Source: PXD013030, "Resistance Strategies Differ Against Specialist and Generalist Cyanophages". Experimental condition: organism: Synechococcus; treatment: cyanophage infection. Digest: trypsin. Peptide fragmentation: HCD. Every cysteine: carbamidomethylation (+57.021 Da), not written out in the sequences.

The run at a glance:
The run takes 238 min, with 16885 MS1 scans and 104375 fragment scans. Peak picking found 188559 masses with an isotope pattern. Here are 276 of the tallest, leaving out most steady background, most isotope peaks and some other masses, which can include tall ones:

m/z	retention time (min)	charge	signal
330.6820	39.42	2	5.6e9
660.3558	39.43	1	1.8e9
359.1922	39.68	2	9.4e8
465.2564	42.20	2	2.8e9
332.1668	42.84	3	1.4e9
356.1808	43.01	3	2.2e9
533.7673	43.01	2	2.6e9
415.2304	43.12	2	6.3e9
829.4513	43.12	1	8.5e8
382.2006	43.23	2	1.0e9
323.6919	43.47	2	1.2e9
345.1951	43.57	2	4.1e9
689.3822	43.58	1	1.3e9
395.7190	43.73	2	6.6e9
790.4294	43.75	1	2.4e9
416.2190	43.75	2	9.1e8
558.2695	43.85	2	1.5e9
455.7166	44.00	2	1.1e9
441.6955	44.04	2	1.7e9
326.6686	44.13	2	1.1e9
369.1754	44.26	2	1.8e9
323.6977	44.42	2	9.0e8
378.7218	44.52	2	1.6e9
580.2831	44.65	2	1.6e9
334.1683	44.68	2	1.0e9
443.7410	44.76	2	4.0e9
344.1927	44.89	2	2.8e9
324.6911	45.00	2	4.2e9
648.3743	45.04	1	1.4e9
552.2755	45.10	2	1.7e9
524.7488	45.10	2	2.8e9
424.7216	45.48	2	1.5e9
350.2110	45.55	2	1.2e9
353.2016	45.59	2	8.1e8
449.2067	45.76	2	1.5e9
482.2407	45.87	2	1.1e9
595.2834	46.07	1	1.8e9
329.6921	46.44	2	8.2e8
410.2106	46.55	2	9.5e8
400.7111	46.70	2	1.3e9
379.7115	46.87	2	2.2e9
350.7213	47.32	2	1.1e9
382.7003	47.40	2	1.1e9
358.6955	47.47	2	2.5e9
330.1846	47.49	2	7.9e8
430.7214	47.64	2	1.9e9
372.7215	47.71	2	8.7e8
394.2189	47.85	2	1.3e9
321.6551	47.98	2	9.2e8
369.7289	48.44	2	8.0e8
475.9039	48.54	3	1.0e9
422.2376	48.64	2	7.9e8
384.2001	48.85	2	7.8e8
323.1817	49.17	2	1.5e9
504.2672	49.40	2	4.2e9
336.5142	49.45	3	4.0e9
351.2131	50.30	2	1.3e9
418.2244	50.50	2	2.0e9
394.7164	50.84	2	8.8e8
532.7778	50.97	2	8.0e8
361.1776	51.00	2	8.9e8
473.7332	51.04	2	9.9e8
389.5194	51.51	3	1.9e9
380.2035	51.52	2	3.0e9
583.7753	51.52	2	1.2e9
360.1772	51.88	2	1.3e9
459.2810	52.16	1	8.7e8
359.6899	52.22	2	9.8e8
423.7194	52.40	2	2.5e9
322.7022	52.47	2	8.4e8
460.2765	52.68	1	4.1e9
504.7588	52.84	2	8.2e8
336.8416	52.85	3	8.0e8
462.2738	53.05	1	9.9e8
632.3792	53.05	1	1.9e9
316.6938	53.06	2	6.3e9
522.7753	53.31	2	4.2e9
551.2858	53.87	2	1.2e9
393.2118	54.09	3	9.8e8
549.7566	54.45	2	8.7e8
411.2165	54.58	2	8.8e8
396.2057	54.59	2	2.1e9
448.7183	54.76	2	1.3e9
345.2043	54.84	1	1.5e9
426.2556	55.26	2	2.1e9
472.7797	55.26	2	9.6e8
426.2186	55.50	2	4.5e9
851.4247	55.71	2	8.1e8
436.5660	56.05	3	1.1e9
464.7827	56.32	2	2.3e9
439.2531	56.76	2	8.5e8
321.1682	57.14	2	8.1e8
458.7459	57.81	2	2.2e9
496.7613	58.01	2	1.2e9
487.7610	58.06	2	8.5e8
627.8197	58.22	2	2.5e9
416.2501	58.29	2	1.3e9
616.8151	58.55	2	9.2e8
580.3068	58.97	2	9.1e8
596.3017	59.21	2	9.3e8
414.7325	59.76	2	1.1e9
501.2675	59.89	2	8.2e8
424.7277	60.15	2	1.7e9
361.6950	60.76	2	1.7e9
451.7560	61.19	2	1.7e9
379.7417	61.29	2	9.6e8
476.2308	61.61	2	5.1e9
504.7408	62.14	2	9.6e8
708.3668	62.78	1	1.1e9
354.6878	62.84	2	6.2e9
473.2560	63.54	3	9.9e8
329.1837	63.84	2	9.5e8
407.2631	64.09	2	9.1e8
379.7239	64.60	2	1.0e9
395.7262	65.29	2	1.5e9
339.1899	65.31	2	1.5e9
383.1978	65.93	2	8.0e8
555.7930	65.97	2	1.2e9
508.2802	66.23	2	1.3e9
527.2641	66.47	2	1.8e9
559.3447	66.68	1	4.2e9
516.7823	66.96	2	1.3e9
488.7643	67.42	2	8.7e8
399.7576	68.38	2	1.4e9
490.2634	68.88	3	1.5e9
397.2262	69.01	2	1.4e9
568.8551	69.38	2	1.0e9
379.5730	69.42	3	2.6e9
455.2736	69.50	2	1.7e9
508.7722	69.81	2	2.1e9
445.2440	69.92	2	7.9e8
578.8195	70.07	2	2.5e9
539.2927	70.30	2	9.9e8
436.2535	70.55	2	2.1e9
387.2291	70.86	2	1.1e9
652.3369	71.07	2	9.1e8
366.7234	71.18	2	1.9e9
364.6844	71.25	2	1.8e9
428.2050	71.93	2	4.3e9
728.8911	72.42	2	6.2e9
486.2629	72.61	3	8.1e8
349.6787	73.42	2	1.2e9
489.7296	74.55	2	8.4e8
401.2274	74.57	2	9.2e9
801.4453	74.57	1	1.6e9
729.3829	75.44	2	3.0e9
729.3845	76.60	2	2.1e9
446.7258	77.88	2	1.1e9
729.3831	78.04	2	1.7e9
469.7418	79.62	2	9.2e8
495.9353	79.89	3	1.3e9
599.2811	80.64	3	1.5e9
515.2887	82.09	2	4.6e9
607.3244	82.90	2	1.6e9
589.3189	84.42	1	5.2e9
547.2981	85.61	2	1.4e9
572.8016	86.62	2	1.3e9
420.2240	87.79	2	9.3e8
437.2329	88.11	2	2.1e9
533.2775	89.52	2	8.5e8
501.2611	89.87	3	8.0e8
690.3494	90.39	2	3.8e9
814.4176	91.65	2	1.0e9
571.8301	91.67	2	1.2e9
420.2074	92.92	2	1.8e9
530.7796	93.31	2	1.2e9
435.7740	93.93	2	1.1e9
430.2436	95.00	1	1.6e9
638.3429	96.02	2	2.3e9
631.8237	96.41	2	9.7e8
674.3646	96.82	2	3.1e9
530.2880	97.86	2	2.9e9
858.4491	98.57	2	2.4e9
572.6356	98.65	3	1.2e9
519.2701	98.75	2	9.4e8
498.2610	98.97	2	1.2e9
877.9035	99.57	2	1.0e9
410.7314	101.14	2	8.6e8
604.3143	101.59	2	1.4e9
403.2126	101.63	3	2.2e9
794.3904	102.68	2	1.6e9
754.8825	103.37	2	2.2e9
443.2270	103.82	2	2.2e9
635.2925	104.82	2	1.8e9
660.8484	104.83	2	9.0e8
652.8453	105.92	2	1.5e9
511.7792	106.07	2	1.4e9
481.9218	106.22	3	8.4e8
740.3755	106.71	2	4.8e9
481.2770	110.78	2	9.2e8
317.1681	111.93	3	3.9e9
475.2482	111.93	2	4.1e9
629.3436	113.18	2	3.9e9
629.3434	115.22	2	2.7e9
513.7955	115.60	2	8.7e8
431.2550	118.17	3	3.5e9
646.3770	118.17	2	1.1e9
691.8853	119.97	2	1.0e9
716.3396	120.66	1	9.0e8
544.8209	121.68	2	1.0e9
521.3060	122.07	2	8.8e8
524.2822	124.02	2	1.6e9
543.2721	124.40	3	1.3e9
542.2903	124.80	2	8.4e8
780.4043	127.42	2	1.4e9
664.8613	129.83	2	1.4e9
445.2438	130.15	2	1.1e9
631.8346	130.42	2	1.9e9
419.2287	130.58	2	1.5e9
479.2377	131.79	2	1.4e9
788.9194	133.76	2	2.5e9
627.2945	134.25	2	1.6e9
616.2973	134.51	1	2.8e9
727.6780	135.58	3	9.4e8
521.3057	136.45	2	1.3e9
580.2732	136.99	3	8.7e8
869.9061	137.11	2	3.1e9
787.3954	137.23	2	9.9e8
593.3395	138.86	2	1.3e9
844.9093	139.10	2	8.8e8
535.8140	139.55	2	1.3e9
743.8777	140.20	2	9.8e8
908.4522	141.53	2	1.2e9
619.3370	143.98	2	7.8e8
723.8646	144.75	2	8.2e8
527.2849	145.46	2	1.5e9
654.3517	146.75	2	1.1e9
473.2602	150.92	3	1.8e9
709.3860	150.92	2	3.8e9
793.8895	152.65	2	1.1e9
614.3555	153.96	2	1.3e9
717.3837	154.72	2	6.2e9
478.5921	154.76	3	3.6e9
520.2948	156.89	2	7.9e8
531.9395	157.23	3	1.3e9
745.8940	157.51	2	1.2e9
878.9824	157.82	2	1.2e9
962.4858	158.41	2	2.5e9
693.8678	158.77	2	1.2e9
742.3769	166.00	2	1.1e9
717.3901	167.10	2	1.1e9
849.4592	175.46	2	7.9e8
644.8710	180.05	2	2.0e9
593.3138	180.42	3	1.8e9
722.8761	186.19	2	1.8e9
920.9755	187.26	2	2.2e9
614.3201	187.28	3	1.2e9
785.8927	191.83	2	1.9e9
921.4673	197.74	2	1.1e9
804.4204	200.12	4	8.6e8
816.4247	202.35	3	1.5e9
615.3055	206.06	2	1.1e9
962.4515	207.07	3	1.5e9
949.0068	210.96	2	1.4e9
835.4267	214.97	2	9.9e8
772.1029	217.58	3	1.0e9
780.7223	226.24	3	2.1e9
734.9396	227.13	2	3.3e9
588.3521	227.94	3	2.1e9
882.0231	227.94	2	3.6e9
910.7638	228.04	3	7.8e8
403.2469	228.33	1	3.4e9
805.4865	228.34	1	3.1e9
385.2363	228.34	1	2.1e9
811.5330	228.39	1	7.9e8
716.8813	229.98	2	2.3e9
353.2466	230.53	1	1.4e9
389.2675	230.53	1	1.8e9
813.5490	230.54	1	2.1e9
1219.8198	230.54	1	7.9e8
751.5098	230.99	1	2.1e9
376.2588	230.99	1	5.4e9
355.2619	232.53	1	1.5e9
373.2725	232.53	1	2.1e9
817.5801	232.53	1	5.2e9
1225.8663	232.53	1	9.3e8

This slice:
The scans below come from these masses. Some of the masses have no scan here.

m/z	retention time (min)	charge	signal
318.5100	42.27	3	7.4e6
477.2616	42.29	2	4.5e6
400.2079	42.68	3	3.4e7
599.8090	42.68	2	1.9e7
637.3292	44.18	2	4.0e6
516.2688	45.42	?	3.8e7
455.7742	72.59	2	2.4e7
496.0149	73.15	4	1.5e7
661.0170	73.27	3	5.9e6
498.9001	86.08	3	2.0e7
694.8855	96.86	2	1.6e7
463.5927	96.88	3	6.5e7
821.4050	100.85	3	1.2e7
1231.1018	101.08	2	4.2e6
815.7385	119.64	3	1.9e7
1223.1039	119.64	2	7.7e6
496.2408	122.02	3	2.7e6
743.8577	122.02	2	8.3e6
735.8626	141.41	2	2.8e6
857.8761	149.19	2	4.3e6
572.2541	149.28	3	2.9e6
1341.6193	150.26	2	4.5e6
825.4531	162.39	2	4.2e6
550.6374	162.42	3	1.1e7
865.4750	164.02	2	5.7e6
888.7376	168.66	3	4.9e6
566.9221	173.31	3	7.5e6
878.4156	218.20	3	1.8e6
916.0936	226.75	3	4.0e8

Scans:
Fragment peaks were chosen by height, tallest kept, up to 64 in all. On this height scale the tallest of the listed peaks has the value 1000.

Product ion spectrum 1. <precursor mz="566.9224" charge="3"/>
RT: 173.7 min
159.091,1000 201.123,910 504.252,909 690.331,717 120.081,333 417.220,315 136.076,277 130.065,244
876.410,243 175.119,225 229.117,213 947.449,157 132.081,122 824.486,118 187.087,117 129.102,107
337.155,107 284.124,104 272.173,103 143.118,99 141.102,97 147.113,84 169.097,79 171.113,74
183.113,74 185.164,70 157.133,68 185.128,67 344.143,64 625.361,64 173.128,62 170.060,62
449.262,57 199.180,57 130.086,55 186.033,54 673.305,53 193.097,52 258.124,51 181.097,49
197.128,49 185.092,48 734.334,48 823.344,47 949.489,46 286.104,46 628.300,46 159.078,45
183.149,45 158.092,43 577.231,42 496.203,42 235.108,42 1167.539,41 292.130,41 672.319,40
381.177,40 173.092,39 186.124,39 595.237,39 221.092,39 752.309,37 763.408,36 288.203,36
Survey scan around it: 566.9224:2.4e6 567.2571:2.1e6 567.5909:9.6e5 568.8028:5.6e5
Proposed peptides:
- DLDSTGYAWWSGNAR (99%)
Fragment matches: 175.12 -> y1; 417.22 -> y4; 504.25 -> y5; 690.33 -> y6; 876.41 -> y7; 947.45 -> y8; 1167.54 -> y10; 229.12 -> b2; 344.14 -> b3; 752.31 -> b7; 823.34 -> b8; 158.09 -> y1-17; 672.32 -> y6-18; 673.31 -> y6-17; 337.16 -> y6-17(2+); 201.12 -> a2; 159.08 -> int(TG); 193.10 -> int(GY-28); 221.09 -> int(GY); 235.11 -> int(YA); 258.12 -> int(AW); 292.13 -> int(GYA); 136.08 -> immonium Y; 159.09 -> immonium W

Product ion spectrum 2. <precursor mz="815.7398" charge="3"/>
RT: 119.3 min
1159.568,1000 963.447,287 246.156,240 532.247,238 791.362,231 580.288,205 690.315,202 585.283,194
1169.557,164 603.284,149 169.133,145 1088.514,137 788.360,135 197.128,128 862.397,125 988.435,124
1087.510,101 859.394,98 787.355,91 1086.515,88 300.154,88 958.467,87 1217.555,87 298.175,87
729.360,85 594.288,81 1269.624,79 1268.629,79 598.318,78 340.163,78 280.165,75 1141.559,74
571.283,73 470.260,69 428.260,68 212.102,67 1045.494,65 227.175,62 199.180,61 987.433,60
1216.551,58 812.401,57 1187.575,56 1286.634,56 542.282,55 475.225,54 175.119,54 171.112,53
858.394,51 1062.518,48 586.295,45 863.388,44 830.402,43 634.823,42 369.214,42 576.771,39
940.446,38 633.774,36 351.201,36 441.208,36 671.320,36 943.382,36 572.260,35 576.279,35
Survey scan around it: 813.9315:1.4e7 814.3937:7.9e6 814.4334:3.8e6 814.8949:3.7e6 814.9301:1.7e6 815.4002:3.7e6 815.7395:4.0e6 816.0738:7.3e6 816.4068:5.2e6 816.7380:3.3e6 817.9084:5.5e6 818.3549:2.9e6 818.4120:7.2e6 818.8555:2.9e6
Proposed peptides:
- ILDQQMTQQTVPVTATSAGGGDAR (99%)
Fragment matches: 175.12 -> y1; 246.16 -> y2; 475.23 -> y5; 532.25 -> y6; 603.28 -> y7; 690.32 -> y8; 791.36 -> y9; 862.40 -> y10; 963.45 -> y11; 1062.52 -> y12; 1159.57 -> y13; 580.29 -> y13(2+); 227.18 -> b2; 470.26 -> b4; 598.32 -> b5; 729.36 -> b6; 830.40 -> b7; 958.47 -> b8; 1086.52 -> b9; 1187.58 -> b10; 1286.63 -> b11; 1045.49 -> y12-17; 1141.56 -> y13-18; 571.28 -> y13-18(2+); 812.40 -> b7-18; 940.45 -> b8-18; 1169.56 -> b10-18; 1268.63 -> b11-18; 199.18 -> a2; 169.13 -> int(VP-28); 197.13 -> int(VP); 280.17 -> int(TVP-18); 298.18 -> int(TVP); 369.21 -> int(PVTA); 1087.51 -> b9 13C; 1088.51 -> b9 13C2; 1269.62 -> b11-18 13C
Probably mixed in: AVELEVEAPDAEEAR/2 at m/z 814.39, with 171.11 -> b2; 300.15 -> b3; 542.28 -> b5; 787.36 -> y7; 858.39 -> y8; 987.43 -> y9

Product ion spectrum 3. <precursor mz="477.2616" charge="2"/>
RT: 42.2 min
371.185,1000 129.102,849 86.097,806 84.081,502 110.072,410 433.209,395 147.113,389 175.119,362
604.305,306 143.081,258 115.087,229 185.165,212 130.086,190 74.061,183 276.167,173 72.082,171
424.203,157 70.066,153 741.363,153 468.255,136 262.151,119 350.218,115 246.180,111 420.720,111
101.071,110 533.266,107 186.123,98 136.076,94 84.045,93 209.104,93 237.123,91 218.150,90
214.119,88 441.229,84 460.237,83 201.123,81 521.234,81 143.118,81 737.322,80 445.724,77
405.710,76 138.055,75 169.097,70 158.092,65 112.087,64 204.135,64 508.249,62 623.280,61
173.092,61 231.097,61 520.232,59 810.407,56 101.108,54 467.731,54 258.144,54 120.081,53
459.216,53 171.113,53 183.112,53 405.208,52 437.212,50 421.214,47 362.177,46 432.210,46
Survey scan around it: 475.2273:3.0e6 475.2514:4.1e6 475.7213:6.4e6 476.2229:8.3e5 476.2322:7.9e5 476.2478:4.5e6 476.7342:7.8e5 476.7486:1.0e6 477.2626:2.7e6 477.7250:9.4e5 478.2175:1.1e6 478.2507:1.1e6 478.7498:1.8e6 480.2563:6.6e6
Proposed peptides:
- LVHAQETR (99%)
Fragment matches: 175.12 -> y1; 276.17 -> y2; 405.21 -> y3; 533.27 -> y4; 604.31 -> y5; 741.36 -> y6; 371.19 -> y6(2+); 420.72 -> y7(2+); 350.22 -> b3; 158.09 -> y1-17; 362.18 -> y6-18(2+); 185.17 -> a2; 468.26 -> parent-18(2+); 209.10 -> int(HA); 231.10 -> int(ET); 72.08 -> immonium V; 74.06 -> immonium T; 84.05 -> immonium E-18; 86.10 -> immonium L/I; 101.07 -> immonium Q; 110.07 -> immonium H; 112.09 -> immonium R-17

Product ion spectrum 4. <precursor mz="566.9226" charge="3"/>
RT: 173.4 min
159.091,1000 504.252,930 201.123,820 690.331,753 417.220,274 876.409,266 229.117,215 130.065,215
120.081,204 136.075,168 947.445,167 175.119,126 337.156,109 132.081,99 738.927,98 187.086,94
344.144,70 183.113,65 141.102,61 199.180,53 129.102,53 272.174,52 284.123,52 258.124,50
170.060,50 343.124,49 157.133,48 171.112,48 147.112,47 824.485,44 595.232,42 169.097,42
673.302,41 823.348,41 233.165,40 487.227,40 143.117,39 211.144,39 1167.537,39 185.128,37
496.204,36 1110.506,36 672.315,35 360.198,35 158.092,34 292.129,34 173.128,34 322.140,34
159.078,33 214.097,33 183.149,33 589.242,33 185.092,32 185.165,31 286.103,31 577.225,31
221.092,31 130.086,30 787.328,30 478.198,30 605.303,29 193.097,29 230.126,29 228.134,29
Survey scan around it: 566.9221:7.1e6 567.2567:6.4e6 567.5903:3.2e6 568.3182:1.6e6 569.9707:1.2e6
Same precursor as scan 1 and at about the same time. Recurring here: that scan's b8, y1, y4, y5, y6, y7, y8 and y10.
Proposed peptides:
- DLDSTGYAWWSGNAR (99%)
Fragment matches: 175.12 -> y1; 360.20 -> y3; 417.22 -> y4; 504.25 -> y5; 690.33 -> y6; 876.41 -> y7; 947.45 -> y8; 1110.51 -> y9; 1167.54 -> y10; 229.12 -> b2; 344.14 -> b3; 589.24 -> b6; 823.35 -> b8; 158.09 -> y1-17; 487.23 -> y5-17; 672.32 -> y6-18; 673.30 -> y6-17; 337.16 -> y6-17(2+); 201.12 -> a2; 193.10 -> int(GY-28); 221.09 -> int(GY); 258.12 -> int(AW); 292.13 -> int(GYA); 322.14 -> int(TGY); 136.08 -> immonium Y; 159.09 -> immonium W

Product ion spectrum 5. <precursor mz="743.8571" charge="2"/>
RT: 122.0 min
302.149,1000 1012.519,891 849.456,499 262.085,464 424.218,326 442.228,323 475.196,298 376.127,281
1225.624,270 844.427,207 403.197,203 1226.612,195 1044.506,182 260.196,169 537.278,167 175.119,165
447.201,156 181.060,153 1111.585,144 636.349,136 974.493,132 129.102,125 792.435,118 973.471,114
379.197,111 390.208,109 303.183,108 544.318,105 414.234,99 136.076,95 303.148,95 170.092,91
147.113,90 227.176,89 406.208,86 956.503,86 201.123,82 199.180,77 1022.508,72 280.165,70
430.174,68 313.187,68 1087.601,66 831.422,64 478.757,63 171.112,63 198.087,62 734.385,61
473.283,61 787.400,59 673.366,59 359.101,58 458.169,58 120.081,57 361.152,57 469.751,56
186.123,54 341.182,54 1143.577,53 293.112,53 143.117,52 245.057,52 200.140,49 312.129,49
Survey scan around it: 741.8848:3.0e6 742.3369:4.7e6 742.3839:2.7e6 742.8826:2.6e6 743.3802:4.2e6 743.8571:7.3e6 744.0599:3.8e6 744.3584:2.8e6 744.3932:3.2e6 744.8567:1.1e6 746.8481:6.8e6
Proposed peptides:
- NM[Oxidation]NVYGGVVFSQR (99%)
Fragment matches: 175.12 -> y1; 390.21 -> y3; 537.28 -> y4; 636.35 -> y5; 792.44 -> y7; 849.46 -> y8; 1012.52 -> y9; 1111.59 -> y10; 1225.62 -> y11; 262.09 -> b2; 376.13 -> b3; 475.20 -> b4; 198.09 -> b2-64; 245.06 -> b2-17; 312.13 -> b3-64; 359.10 -> b3-17; 458.17 -> b4-17; 447.20 -> a4; 313.19 -> int(GGVV); 361.15 -> int(M[Oxidation]NV); 120.08 -> immonium F; 136.08 -> immonium Y
Probably mixed in: VTINKDTTTIVAEGNEAAVGAR/3 at m/z 744.06, with 201.12 -> b2; 473.28 -> y5; 544.32 -> y6; 673.37 -> y7; 787.40 -> y8; 844.43 -> y9; 973.47 -> y10; 1044.51 -> y11; 1087.60 -> b10; 1143.58 -> y12

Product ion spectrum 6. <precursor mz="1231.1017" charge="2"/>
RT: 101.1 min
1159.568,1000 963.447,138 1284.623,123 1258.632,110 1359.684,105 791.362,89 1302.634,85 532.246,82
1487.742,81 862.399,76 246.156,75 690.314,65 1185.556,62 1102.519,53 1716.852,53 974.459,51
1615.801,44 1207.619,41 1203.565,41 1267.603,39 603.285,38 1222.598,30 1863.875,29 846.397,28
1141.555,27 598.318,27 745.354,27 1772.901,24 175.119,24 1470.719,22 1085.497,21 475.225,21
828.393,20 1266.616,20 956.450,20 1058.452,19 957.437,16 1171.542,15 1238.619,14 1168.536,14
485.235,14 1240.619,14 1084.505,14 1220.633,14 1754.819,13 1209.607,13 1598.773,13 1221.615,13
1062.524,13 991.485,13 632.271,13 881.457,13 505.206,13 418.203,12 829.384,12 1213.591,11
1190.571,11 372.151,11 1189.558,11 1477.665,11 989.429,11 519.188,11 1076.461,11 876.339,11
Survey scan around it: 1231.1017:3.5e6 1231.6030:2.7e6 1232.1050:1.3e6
Relative to scan 2, the neutral mass is about 15.99 Da heavier. The peaks in common include scan 2's y6, y7, y8, y9, y10, y11, y12 and y13. Shifted by that mass: that scan's b6 to 745.35, b7 to 846.40, b8 to 974.46, b9 to 1102.52, b10 to 1203.57.
Proposed peptides:
- ILDQQM[Oxidation]TQQTVPVTATSAGGGDAR (99%)
Fragment matches: 175.12 -> y1; 246.16 -> y2; 418.20 -> y4; 475.23 -> y5; 532.25 -> y6; 603.29 -> y7; 690.31 -> y8; 791.36 -> y9; 862.40 -> y10; 963.45 -> y11; 1062.52 -> y12; 1159.57 -> y13; 1258.63 -> y14; 1359.68 -> y15; 1487.74 -> y16; 1615.80 -> y17; 1716.85 -> y18; 1863.88 -> y19; 598.32 -> b5; 745.35 -> b6; 846.40 -> b7; 974.46 -> b8; 1102.52 -> b9; 1203.57 -> b10; 1302.63 -> b11; 1141.56 -> y13-18; 1240.62 -> y14-18; 1470.72 -> y16-17; 1598.77 -> y17-17; 828.39 -> b7-18; 956.45 -> b8-18; 957.44 -> b8-17; 1084.51 -> b9-18; 1085.50 -> b9-17; 1185.56 -> b10-18; 1284.62 -> b11-18; 1222.60 -> parent-17(2+); 372.15 -> int(DQQ); 485.24 -> int(LDQQ); 505.21 -> int(QQM[Oxidation]T); 519.19 -> int(DQQM[Oxidation])

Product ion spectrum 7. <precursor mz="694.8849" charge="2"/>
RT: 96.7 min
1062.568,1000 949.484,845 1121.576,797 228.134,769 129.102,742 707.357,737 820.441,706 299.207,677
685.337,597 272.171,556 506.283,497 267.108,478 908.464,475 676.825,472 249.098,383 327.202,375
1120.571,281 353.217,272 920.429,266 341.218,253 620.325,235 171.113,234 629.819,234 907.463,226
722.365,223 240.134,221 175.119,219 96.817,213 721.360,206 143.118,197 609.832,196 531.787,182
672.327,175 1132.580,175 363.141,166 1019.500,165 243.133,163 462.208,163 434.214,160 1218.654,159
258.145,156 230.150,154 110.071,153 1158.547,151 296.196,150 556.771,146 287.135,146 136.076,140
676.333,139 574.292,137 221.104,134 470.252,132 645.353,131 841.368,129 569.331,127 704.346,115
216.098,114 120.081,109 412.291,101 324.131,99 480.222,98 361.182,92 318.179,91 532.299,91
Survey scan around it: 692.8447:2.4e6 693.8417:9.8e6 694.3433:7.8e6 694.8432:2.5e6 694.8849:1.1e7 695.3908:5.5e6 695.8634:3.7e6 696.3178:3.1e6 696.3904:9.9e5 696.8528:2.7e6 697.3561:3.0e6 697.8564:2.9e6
Proposed peptides:
- VAGVLEISNPHPR (99%)
Fragment matches: 175.12 -> y1; 272.17 -> y2; 506.28 -> y4; 620.33 -> y5; 707.36 -> y6; 820.44 -> y7; 949.48 -> y8; 1062.57 -> y9; 531.79 -> y9(2+); 1218.65 -> y11; 609.83 -> y11(2+); 645.35 -> y12(2+); 171.11 -> b2; 228.13 -> b3; 327.20 -> b4; 569.33 -> b6; 143.12 -> a2; 299.21 -> a4; 243.13 -> int(LE); 341.22 -> int(AGVL); 110.07 -> immonium H
Probably mixed in: EHGGVSVFGGVGER/2 at m/z 693.84, with 267.11 -> b2; 324.13 -> b3; 361.18 -> y3; 480.22 -> b5; 574.29 -> y6; 721.36 -> y7; 907.46 -> y9; 1120.57 -> y12

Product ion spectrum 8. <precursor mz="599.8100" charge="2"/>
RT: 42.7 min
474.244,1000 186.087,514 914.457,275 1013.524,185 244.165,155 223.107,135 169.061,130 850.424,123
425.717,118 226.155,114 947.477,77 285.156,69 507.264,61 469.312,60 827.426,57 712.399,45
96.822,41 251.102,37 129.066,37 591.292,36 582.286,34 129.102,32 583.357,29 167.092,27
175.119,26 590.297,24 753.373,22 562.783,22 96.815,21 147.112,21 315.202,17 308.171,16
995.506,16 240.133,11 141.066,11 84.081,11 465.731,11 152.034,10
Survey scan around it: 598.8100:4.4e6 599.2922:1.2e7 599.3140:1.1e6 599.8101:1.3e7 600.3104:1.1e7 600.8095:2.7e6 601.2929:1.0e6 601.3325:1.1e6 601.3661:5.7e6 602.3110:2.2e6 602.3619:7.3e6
Proposed peptides:
- GQVSDENPKPK (90%)
Fragment matches: 147.11 -> y1; 244.17 -> y2; 469.31 -> y4; 583.36 -> y5; 712.40 -> y6; 827.43 -> y7; 914.46 -> y8; 1013.52 -> y9; 507.26 -> y9(2+); 186.09 -> b2; 285.16 -> b3; 129.10 -> y1-18; 226.16 -> y2-18; 995.51 -> y9-18; 562.78 -> y10-17(2+); 169.06 -> b2-17; 591.29 -> parent-17(2+); 84.08 -> immonium K-17

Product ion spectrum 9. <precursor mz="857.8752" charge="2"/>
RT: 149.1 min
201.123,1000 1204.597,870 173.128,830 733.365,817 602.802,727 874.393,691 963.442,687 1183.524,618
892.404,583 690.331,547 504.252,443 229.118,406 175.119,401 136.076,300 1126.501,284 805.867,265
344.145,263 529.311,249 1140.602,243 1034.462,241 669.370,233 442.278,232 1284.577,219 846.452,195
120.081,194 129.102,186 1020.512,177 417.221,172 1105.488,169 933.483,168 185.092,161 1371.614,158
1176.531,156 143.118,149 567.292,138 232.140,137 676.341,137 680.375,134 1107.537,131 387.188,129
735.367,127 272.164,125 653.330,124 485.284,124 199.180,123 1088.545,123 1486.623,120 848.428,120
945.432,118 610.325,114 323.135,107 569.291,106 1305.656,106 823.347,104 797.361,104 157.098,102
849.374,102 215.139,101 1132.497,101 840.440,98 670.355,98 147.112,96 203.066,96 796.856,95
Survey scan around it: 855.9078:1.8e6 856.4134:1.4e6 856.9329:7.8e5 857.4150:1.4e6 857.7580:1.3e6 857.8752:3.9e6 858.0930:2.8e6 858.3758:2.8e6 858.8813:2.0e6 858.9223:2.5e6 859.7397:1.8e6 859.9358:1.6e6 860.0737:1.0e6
Relative to scan 4, the neutral mass is about 15.99 Da heavier. The peaks in common include scan 4's b2, b3, b8, y1, y4, y5 and y6. Shifted by that mass: that scan's y7 to 892.40, y8 to 963.44, y9 to 1126.50, y10 to 1183.52.
Proposed peptides:
- DLDSTGYAW[Oxidation]WSGNAR (90%)
Fragment matches: 175.12 -> y1; 417.22 -> y4; 504.25 -> y5; 690.33 -> y6; 892.40 -> y7; 963.44 -> y8; 1126.50 -> y9; 1183.52 -> y10; 1284.58 -> y11; 1371.61 -> y12; 1486.62 -> y13; 229.12 -> b2; 344.15 -> b3; 823.35 -> b8; 874.39 -> y7-18; 945.43 -> y8-18; 201.12 -> a2; 203.07 -> int(DS); 136.08 -> immonium Y

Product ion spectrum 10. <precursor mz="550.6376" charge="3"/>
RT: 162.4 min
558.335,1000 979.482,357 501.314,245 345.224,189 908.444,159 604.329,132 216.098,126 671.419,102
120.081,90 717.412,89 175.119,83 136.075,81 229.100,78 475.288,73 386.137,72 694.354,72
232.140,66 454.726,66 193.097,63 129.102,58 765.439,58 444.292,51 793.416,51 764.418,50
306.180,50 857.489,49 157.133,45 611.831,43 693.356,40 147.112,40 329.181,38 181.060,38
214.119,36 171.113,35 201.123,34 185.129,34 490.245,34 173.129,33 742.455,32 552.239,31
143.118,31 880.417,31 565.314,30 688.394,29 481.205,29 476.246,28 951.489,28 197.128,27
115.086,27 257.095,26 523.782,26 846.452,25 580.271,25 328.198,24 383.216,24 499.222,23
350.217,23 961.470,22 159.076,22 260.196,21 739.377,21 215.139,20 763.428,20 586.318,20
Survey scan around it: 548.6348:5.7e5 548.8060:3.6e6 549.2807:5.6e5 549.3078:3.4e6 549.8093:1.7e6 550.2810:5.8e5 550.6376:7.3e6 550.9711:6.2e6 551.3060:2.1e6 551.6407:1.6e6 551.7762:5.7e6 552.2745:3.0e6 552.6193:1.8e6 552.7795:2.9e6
Proposed peptides:
- SQLVHEVDALGGVIGR (99%)
Fragment matches: 175.12 -> y1; 232.14 -> y2; 345.22 -> y3; 444.29 -> y4; 501.31 -> y5; 558.34 -> y6; 671.42 -> y7; 742.46 -> y8; 857.49 -> y9; 611.83 -> y12(2+); 216.10 -> b2; 329.18 -> b3; 565.31 -> b5; 694.35 -> b6; 793.42 -> b7; 908.44 -> b8; 454.73 -> b8(2+); 979.48 -> b9; 490.25 -> b9(2+); 328.20 -> y3-17; 961.47 -> b9-18; 951.49 -> a9; 143.12 -> int(LG-28); 157.13 -> int(AL-28); 171.11 -> int(LG); 185.13 -> int(AL); 214.12 -> int(GGV); 350.22 -> int(LVH); 481.21 -> int(HEVD)

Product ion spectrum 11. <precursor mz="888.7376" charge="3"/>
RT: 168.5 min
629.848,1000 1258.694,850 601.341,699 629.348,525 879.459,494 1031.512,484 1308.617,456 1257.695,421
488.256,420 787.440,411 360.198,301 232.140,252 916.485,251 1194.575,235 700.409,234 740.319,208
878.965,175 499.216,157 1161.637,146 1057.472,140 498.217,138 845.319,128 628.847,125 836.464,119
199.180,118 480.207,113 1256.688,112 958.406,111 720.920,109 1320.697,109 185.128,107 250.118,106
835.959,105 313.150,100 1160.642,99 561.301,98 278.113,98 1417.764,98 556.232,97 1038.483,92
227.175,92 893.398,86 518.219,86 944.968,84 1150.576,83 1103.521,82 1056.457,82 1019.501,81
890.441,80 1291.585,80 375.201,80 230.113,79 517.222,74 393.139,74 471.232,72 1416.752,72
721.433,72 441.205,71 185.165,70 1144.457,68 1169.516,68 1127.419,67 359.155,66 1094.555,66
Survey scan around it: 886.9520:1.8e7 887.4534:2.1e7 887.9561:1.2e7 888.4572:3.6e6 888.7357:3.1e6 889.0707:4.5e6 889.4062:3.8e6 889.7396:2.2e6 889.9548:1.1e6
Proposed peptides:
- [Gln->pyro-Glu]-QTSPTNQDSSDLVNYDESVLQQGR (99%)
Fragment matches: 232.14 -> y2; 360.20 -> y3; 488.26 -> y4; 601.34 -> y5; 700.41 -> y6; 787.44 -> y7; 916.49 -> y8; 1031.51 -> y9; 1194.58 -> y10; 1308.62 -> y11; 498.22 -> b5; 740.32 -> b7; 471.23 -> y4-17; 1291.59 -> y11-17; 480.21 -> b5-18; 1127.42 -> b11-17; 313.15 -> int(PTN); 393.14 -> int(NYD); 556.23 -> int(PTNQD)

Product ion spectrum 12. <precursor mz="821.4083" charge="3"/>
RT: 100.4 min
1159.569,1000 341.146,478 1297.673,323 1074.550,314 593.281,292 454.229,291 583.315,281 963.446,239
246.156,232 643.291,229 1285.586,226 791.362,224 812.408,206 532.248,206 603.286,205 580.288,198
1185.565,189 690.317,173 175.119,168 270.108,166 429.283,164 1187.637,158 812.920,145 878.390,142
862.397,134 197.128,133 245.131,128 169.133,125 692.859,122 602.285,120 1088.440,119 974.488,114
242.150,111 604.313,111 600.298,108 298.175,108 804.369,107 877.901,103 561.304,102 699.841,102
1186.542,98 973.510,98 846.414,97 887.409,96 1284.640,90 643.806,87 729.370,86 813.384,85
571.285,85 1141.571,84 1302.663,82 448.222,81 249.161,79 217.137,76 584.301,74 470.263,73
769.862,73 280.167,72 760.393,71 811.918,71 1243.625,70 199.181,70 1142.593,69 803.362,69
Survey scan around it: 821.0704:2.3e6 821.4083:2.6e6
Proposed peptides:
- ILDQQM[Oxidation]TQQTVPVTATSAGGGDAR isolated at M+1 (90%)
Fragment matches: 175.12 -> y1; 246.16 -> y2; 532.25 -> y6; 603.29 -> y7; 690.32 -> y8; 791.36 -> y9; 862.40 -> y10; 963.45 -> y11; 1159.57 -> y13; 580.29 -> y13(2+); 470.26 -> b4; 1141.57 -> y13-18; 571.29 -> y13-18(2+); 1185.57 -> b10-18; 1186.54 -> b10-17; 199.18 -> a2; 280.17 -> int(TVP-18); 298.18 -> int(TVP)

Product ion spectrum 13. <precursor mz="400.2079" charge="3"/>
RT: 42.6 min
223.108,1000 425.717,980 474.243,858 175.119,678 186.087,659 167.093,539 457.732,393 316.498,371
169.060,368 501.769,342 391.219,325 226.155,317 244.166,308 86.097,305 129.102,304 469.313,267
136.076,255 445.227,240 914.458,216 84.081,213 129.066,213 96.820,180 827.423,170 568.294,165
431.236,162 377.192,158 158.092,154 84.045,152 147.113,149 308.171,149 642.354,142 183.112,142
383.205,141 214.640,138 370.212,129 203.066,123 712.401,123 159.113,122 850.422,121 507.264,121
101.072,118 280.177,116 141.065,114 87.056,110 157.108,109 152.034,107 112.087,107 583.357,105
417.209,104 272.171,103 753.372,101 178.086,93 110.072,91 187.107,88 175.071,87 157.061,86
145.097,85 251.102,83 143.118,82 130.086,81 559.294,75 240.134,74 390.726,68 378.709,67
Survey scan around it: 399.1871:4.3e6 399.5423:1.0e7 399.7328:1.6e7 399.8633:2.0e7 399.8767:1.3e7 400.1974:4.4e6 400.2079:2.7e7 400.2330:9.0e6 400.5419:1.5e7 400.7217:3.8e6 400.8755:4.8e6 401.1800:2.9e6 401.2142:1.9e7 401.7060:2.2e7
Same neutral mass as scan 8, in a different charge state and at about the same time. The peaks in common include scan 8's y1, y2, y4, y5, y6, y7, y8 and y9(2+).
Proposed peptides:
- GQVSDENPKPK (99%)
Fragment matches: 147.11 -> y1; 244.17 -> y2; 469.31 -> y4; 583.36 -> y5; 712.40 -> y6; 827.42 -> y7; 914.46 -> y8; 457.73 -> y8(2+); 507.26 -> y9(2+); 186.09 -> b2; 129.10 -> y1-18; 130.09 -> y1-17; 226.16 -> y2-18; 169.06 -> b2-17; 158.09 -> a2; 84.05 -> immonium E-18; 84.08 -> immonium K-17; 87.06 -> immonium N; 101.07 -> immonium Q
Probably mixed in: SYPPGQHGQAR/3 at m/z 399.86, with 175.12 -> y1; 251.10 -> b2; 431.24 -> y4; 568.29 -> y5; 753.37 -> y7; 850.42 -> y8

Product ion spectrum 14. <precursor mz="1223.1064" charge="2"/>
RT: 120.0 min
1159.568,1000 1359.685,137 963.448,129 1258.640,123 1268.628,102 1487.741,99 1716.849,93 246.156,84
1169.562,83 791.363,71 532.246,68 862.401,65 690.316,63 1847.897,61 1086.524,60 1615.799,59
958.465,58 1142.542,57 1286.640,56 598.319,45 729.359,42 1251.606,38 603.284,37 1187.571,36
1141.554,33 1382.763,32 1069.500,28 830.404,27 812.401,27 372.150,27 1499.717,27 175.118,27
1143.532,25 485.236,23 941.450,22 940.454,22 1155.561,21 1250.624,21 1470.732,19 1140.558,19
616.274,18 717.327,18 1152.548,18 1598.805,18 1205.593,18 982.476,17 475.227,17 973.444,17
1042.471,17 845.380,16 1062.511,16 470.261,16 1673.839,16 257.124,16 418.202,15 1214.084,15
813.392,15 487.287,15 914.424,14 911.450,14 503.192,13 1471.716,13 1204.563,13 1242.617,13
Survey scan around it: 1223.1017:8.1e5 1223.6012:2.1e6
The same neutral mass as scan 2, at another charge. The peaks in common include scan 2's y6, y7, y8, y9, y10, y11, y12 and y13.
Proposed peptides:
- ILDQQMTQQTVPVTATSAGGGDAR (99%)
Fragment matches: 175.12 -> y1; 246.16 -> y2; 418.20 -> y4; 475.23 -> y5; 532.25 -> y6; 603.28 -> y7; 690.32 -> y8; 791.36 -> y9; 862.40 -> y10; 963.45 -> y11; 1062.51 -> y12; 1159.57 -> y13; 1258.64 -> y14; 1359.69 -> y15; 1487.74 -> y16; 1615.80 -> y17; 1716.85 -> y18; 1847.90 -> y19; 470.26 -> b4; 598.32 -> b5; 729.36 -> b6; 830.40 -> b7; 958.47 -> b8; 1086.52 -> b9; 1187.57 -> b10; 1286.64 -> b11; 845.38 -> y10-17; 1141.55 -> y13-18; 1142.54 -> y13-17; 812.40 -> b7-18; 940.45 -> b8-18; 1069.50 -> b9-17; 1169.56 -> b10-18; 1268.63 -> b11-18; 257.12 -> int(QQ); 372.15 -> int(DQQ); 485.24 -> int(LDQQ); 503.19 -> int(DQQM); 941.45 -> b8-18 13C

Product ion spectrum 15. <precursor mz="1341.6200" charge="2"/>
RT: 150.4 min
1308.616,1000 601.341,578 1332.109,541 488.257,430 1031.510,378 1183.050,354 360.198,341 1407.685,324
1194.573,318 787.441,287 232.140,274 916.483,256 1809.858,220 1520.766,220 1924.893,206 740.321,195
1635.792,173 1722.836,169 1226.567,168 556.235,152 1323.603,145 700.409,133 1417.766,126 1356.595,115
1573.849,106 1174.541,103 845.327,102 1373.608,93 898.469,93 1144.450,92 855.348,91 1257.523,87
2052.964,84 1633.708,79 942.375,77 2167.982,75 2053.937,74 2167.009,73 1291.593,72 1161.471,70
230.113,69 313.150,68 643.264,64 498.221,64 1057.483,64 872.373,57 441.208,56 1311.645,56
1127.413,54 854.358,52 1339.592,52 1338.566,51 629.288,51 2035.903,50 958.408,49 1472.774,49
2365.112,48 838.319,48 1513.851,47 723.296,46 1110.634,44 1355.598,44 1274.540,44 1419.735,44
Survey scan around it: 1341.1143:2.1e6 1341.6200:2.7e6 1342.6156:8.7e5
Proposed peptides:
- QTSPTNQDSSDLVNYDESVLQQGR isolated at M+1 (99%)
Fragment matches: 232.14 -> y2; 360.20 -> y3; 488.26 -> y4; 601.34 -> y5; 700.41 -> y6; 787.44 -> y7; 916.48 -> y8; 1031.51 -> y9; 1194.57 -> y10; 1308.62 -> y11; 1407.69 -> y12; 1520.77 -> y13; 1635.79 -> y14; 1722.84 -> y15; 1809.86 -> y16; 1924.89 -> y17; 1183.05 -> y21(2+); 1226.57 -> y22(2+); 230.11 -> b2; 629.29 -> b6; 872.37 -> b8; 1161.47 -> b11; 1274.54 -> b12; 1373.61 -> b13; 898.47 -> y8-18; 1291.59 -> y11-17; 2035.90 -> y18-17; 1174.54 -> y21-17(2+); 498.22 -> b5-17; 740.32 -> b7-17; 854.36 -> b8-18; 855.35 -> b8-17; 942.38 -> b9-17; 1257.52 -> b12-17; 1355.60 -> b13-18; 1356.60 -> b13-17; 1633.71 -> b15-17; 1332.11 -> parent-18(2+); 313.15 -> int(PTN); 441.21 -> int(PTNQ); 556.24 -> int(PTNQD); 643.26 -> int(PTNQDS)

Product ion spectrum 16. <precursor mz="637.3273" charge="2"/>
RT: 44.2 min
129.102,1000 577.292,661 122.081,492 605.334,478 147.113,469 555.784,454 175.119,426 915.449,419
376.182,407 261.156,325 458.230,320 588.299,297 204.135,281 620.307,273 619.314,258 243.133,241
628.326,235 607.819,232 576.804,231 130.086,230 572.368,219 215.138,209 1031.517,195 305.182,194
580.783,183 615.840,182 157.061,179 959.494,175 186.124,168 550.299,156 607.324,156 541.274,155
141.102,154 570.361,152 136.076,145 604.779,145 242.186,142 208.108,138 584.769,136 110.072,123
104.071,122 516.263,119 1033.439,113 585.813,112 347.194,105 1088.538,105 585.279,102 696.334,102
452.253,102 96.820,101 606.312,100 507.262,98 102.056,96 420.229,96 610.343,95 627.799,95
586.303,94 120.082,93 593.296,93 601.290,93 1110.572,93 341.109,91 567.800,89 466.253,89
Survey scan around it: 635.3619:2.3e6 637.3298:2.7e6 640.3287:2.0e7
Proposed peptides:
- IEETM[Oxidation]HELKK (90%)
Fragment matches: 147.11 -> y1; 1031.52 -> y8; 516.26 -> y8(2+); 580.78 -> y9(2+); 243.13 -> b2; 129.10 -> y1-18; 130.09 -> y1-17; 507.26 -> y8-18(2+); 215.14 -> a2; 628.33 -> parent-18(2+); 102.06 -> immonium E; 110.07 -> immonium H

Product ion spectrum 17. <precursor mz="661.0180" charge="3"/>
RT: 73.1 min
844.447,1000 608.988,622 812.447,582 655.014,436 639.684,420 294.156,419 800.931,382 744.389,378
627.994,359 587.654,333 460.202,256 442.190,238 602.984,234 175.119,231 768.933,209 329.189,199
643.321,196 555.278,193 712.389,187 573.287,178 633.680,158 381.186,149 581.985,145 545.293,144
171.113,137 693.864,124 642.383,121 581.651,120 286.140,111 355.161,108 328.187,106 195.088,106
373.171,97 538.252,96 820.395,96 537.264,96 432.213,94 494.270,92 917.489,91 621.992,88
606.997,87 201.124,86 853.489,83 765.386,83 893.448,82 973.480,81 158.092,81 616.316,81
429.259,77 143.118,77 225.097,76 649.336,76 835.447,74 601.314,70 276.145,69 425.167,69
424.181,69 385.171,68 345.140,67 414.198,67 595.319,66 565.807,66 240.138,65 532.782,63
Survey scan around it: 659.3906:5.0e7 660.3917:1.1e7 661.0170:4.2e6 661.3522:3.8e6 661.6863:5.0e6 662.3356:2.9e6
Proposed peptides:
- VGHSLTQQGRPVSGVM[Oxidation]VGR (90%)
Fragment matches: 175.12 -> y1; 917.49 -> y9; 565.81 -> y11(2+); 693.86 -> y13(2+); 744.39 -> y14(2+); 800.93 -> y15(2+); 844.45 -> y16(2+); 608.99 -> y17(3+); 627.99 -> y18(3+); 294.16 -> b3; 381.19 -> b4; 494.27 -> b5; 595.32 -> b6; 532.78 -> b10(2+); 158.09 -> y1-17; 853.49 -> y9-64; 712.39 -> y14-64(2+); 768.93 -> y15-64(2+); 812.45 -> y16-64(2+); 835.45 -> y16-18(2+); 276.15 -> b3-18; 639.68 -> parent-64(3+); 655.01 -> parent-18(3+)

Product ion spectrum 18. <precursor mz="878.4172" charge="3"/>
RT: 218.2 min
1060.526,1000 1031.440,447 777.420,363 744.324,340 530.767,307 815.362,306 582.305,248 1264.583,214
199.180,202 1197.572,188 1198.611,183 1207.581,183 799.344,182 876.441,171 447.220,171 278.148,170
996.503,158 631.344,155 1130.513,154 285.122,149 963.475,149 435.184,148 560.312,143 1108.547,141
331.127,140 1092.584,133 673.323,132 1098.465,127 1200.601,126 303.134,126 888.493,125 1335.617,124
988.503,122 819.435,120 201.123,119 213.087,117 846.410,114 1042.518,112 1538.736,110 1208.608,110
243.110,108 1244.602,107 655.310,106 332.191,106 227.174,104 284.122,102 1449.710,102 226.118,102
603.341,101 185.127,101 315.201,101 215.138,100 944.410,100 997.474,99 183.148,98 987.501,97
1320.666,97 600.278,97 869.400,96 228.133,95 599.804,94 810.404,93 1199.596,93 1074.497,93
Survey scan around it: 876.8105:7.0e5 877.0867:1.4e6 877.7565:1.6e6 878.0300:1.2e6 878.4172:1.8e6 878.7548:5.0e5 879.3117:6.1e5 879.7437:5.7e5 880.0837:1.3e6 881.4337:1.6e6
Proposed peptides:
- TEDPDQIIADVVAGM[Oxidation]PSGTDLSVER isolated at M+2 (90%)
Fragment matches: 603.34 -> y5; 876.44 -> y8; 963.48 -> y9; 1060.53 -> y10; 530.77 -> y10(2+); 1264.58 -> y12; 1335.62 -> y13; 799.34 -> b7; 1197.57 -> b11; 1042.52 -> y10-18; 213.09 -> b2-18; 228.13 -> int(VAG)

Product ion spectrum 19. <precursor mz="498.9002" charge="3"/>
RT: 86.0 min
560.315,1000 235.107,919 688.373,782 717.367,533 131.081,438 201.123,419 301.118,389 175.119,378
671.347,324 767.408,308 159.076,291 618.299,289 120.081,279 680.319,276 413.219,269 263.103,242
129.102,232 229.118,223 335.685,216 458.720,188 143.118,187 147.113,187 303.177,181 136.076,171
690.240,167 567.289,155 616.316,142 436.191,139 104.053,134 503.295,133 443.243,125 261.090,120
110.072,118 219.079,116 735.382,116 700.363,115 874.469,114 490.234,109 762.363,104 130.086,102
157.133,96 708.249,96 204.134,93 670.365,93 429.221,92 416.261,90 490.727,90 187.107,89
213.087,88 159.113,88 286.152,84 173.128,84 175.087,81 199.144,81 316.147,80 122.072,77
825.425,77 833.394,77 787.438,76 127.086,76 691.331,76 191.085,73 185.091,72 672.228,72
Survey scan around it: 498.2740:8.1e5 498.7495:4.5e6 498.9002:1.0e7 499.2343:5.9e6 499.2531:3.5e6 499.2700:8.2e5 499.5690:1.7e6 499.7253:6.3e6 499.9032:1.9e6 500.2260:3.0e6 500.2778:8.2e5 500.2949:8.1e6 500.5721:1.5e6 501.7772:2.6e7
Proposed peptides:
- SASDMESVQGSIQR (99%)
Fragment matches: 175.12 -> y1; 303.18 -> y2; 416.26 -> y3; 503.30 -> y4; 560.32 -> y5; 688.37 -> y6; 787.44 -> y7; 874.47 -> y8; 159.08 -> b2; 708.25 -> b7; 286.15 -> y2-17; 670.37 -> y6-18; 671.35 -> y6-17; 335.69 -> y6-18(2+); 690.24 -> b7-18; 131.08 -> a2; 104.05 -> immonium M

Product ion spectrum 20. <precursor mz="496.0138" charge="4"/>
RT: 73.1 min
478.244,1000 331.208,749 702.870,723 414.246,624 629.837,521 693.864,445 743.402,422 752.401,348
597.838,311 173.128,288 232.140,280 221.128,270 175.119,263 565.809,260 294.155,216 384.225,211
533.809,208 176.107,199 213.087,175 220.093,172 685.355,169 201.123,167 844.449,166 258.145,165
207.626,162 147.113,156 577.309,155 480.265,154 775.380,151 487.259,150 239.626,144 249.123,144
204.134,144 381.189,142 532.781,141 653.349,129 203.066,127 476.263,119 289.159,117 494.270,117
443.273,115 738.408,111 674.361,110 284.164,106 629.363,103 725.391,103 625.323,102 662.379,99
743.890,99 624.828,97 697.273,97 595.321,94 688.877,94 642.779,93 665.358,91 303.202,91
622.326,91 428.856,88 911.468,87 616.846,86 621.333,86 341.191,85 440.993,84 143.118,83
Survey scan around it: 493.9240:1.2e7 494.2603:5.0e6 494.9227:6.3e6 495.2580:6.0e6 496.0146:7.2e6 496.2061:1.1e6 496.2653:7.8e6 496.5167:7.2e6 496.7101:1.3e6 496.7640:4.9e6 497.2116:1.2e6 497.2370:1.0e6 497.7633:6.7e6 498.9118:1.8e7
Same neutral mass as scan 17, at another charge and at about the same time. Shared peaks include that scan's b4, b5, b6, b10(2+), y1, y11(2+), y13(2+) and y16(2+).
Proposed peptides:
- VGHSLTQQGRPVSGVM[Oxidation]VGR (99%)
Fragment matches: 175.12 -> y1; 232.14 -> y2; 331.21 -> y3; 478.24 -> y4; 239.63 -> y4(2+); 577.31 -> y5; 289.16 -> y5(2+); 565.81 -> y11(2+); 629.84 -> y12(2+); 693.86 -> y13(2+); 844.45 -> y16(2+); 294.16 -> b3; 381.19 -> b4; 494.27 -> b5; 595.32 -> b6; 532.78 -> b10(2+); 674.36 -> b13(2+); 702.87 -> b14(2+); 752.40 -> b15(2+); 414.25 -> y4-64; 207.63 -> y4-64(2+); 533.81 -> y11-64(2+); 597.84 -> y12-64(2+); 685.36 -> y13-17(2+); 476.26 -> b5-18; 622.33 -> b12-17(2+); 665.36 -> b13-18(2+); 743.40 -> b15-18(2+); 743.89 -> b15-17(2+); 173.13 -> int(SL-28); 201.12 -> int(SL)

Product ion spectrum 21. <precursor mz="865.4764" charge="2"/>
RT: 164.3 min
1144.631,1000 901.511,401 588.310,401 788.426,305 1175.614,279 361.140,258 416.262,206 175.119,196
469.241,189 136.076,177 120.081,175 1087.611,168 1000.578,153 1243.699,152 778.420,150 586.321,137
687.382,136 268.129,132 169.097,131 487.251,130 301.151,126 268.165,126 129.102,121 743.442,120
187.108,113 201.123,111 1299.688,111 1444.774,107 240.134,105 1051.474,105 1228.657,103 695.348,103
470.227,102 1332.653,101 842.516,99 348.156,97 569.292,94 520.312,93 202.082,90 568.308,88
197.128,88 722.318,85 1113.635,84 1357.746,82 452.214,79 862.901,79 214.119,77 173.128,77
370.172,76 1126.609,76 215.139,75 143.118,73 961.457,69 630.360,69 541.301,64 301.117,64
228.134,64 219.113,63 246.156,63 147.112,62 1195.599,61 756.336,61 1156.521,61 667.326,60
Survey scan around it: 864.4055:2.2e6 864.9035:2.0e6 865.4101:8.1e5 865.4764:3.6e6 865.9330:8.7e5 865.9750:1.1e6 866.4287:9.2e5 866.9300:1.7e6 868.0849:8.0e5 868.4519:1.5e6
Proposed peptides:
- VSVSNVGSVLTVGDGIAR (99%)
Fragment matches: 175.12 -> y1; 246.16 -> y2; 416.26 -> y4; 588.31 -> y6; 687.38 -> y7; 788.43 -> y8; 901.51 -> y9; 1000.58 -> y10; 1087.61 -> y11; 1144.63 -> y12; 1243.70 -> y13; 1357.75 -> y14; 1444.77 -> y15; 187.11 -> b2; 487.25 -> b5; 586.32 -> b6; 169.10 -> b2-18; 268.17 -> b3-18; 469.24 -> b5-18; 470.23 -> b5-17; 568.31 -> b6-18; 569.29 -> b6-17; 173.13 -> int(TV-28); 197.13 -> int(LT-18); 201.12 -> int(TV); 202.08 -> int(SN); 214.12 -> int(NV); 215.14 -> int(LT); 301.15 -> int(VSN)

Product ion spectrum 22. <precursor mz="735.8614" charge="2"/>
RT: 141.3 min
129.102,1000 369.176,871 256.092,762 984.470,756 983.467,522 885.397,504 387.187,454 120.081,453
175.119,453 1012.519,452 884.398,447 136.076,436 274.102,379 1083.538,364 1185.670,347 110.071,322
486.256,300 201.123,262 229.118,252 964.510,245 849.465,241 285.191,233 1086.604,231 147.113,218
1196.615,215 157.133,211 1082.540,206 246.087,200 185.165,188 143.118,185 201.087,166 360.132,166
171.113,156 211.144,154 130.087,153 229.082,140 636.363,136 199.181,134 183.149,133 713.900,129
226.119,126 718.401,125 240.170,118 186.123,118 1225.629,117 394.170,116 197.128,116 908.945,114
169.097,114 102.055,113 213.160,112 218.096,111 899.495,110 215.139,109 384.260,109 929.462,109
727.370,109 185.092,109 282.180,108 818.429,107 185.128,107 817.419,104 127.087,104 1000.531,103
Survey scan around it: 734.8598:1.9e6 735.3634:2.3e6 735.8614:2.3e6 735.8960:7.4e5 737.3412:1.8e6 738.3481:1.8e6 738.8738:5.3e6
Relative to scan 5, the neutral mass is about 15.99 Da lighter. The peaks in common include that scan's y1, y8, y9 and y11. Shifted by that mass: that scan's b2 to 246.09, b3 to 360.13.
Proposed peptides:
- NMNVYGGVVFSQR (90%)
Fragment matches: 175.12 -> y1; 849.47 -> y8; 1012.52 -> y9; 1225.63 -> y11; 246.09 -> b2; 360.13 -> b3; 218.10 -> a2; 120.08 -> immonium F; 136.08 -> immonium Y

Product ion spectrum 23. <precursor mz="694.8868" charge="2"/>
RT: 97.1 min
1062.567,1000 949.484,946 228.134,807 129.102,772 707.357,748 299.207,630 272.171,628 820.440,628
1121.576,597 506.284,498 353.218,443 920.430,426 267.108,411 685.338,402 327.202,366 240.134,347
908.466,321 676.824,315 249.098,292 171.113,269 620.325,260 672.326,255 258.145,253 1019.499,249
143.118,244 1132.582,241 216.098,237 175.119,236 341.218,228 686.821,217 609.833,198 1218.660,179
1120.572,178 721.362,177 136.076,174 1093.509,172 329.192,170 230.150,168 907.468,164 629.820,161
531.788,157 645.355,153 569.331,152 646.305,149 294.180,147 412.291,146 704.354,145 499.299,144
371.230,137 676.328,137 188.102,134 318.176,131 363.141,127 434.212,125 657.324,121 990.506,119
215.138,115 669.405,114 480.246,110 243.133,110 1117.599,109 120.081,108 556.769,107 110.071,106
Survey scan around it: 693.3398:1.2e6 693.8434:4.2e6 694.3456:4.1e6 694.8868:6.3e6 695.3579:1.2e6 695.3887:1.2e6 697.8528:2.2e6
The same precursor as scan 7 and at about the same time. Recurring here: that scan's y6, y7, y8, y9, y9(2+), y11, y11(2+) and y12(2+).
Proposed peptides:
- VAGVLEISNPHPR (99%)
Fragment matches: 175.12 -> y1; 272.17 -> y2; 506.28 -> y4; 620.33 -> y5; 707.36 -> y6; 820.44 -> y7; 949.48 -> y8; 1062.57 -> y9; 531.79 -> y9(2+); 1218.66 -> y11; 609.83 -> y11(2+); 645.36 -> y12(2+); 171.11 -> b2; 228.13 -> b3; 327.20 -> b4; 569.33 -> b6; 1117.60 -> b11; 143.12 -> a2; 299.21 -> a4; 215.14 -> int(LE-28); 243.13 -> int(LE); 341.22 -> int(AGVL); 110.07 -> immonium H

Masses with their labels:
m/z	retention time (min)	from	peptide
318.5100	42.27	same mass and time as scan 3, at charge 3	LVHAQETR
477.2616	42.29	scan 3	LVHAQETR
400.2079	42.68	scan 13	GQVSDENPKPK
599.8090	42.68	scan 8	GQVSDENPKPK
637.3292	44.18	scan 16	IEETM[Oxidation]HELKK
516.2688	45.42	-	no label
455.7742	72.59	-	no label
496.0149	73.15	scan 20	VGHSLTQQGRPVSGVM[Oxidation]VGR
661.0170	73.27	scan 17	VGHSLTQQGRPVSGVM[Oxidation]VGR
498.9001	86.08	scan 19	SASDMESVQGSIQR
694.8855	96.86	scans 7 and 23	VAGVLEISNPHPR
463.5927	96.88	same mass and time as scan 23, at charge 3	VAGVLEISNPHPR
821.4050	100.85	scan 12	ILDQQM[Oxidation]TQQTVPVTATSAGGGDAR isolated at M+1
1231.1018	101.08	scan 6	ILDQQM[Oxidation]TQQTVPVTATSAGGGDAR
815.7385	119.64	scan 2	ILDQQMTQQTVPVTATSAGGGDAR
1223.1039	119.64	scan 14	ILDQQMTQQTVPVTATSAGGGDAR
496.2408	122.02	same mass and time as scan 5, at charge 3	NM[Oxidation]NVYGGVVFSQR
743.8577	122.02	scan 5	NM[Oxidation]NVYGGVVFSQR
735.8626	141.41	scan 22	NMNVYGGVVFSQR
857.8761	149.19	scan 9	DLDSTGYAW[Oxidation]WSGNAR
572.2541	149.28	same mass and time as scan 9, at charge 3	DLDSTGYAW[Oxidation]WSGNAR
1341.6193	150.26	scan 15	QTSPTNQDSSDLVNYDESVLQQGR isolated at M+1
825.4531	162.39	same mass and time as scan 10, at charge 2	SQLVHEVDALGGVIGR
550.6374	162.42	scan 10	SQLVHEVDALGGVIGR
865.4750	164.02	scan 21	VSVSNVGSVLTVGDGIAR
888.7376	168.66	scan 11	[Gln->pyro-Glu]-QTSPTNQDSSDLVNYDESVLQQGR
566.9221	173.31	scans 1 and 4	DLDSTGYAWWSGNAR
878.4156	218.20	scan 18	TEDPDQIIADVVAGM[Oxidation]PSGTDLSVER isolated at M+2
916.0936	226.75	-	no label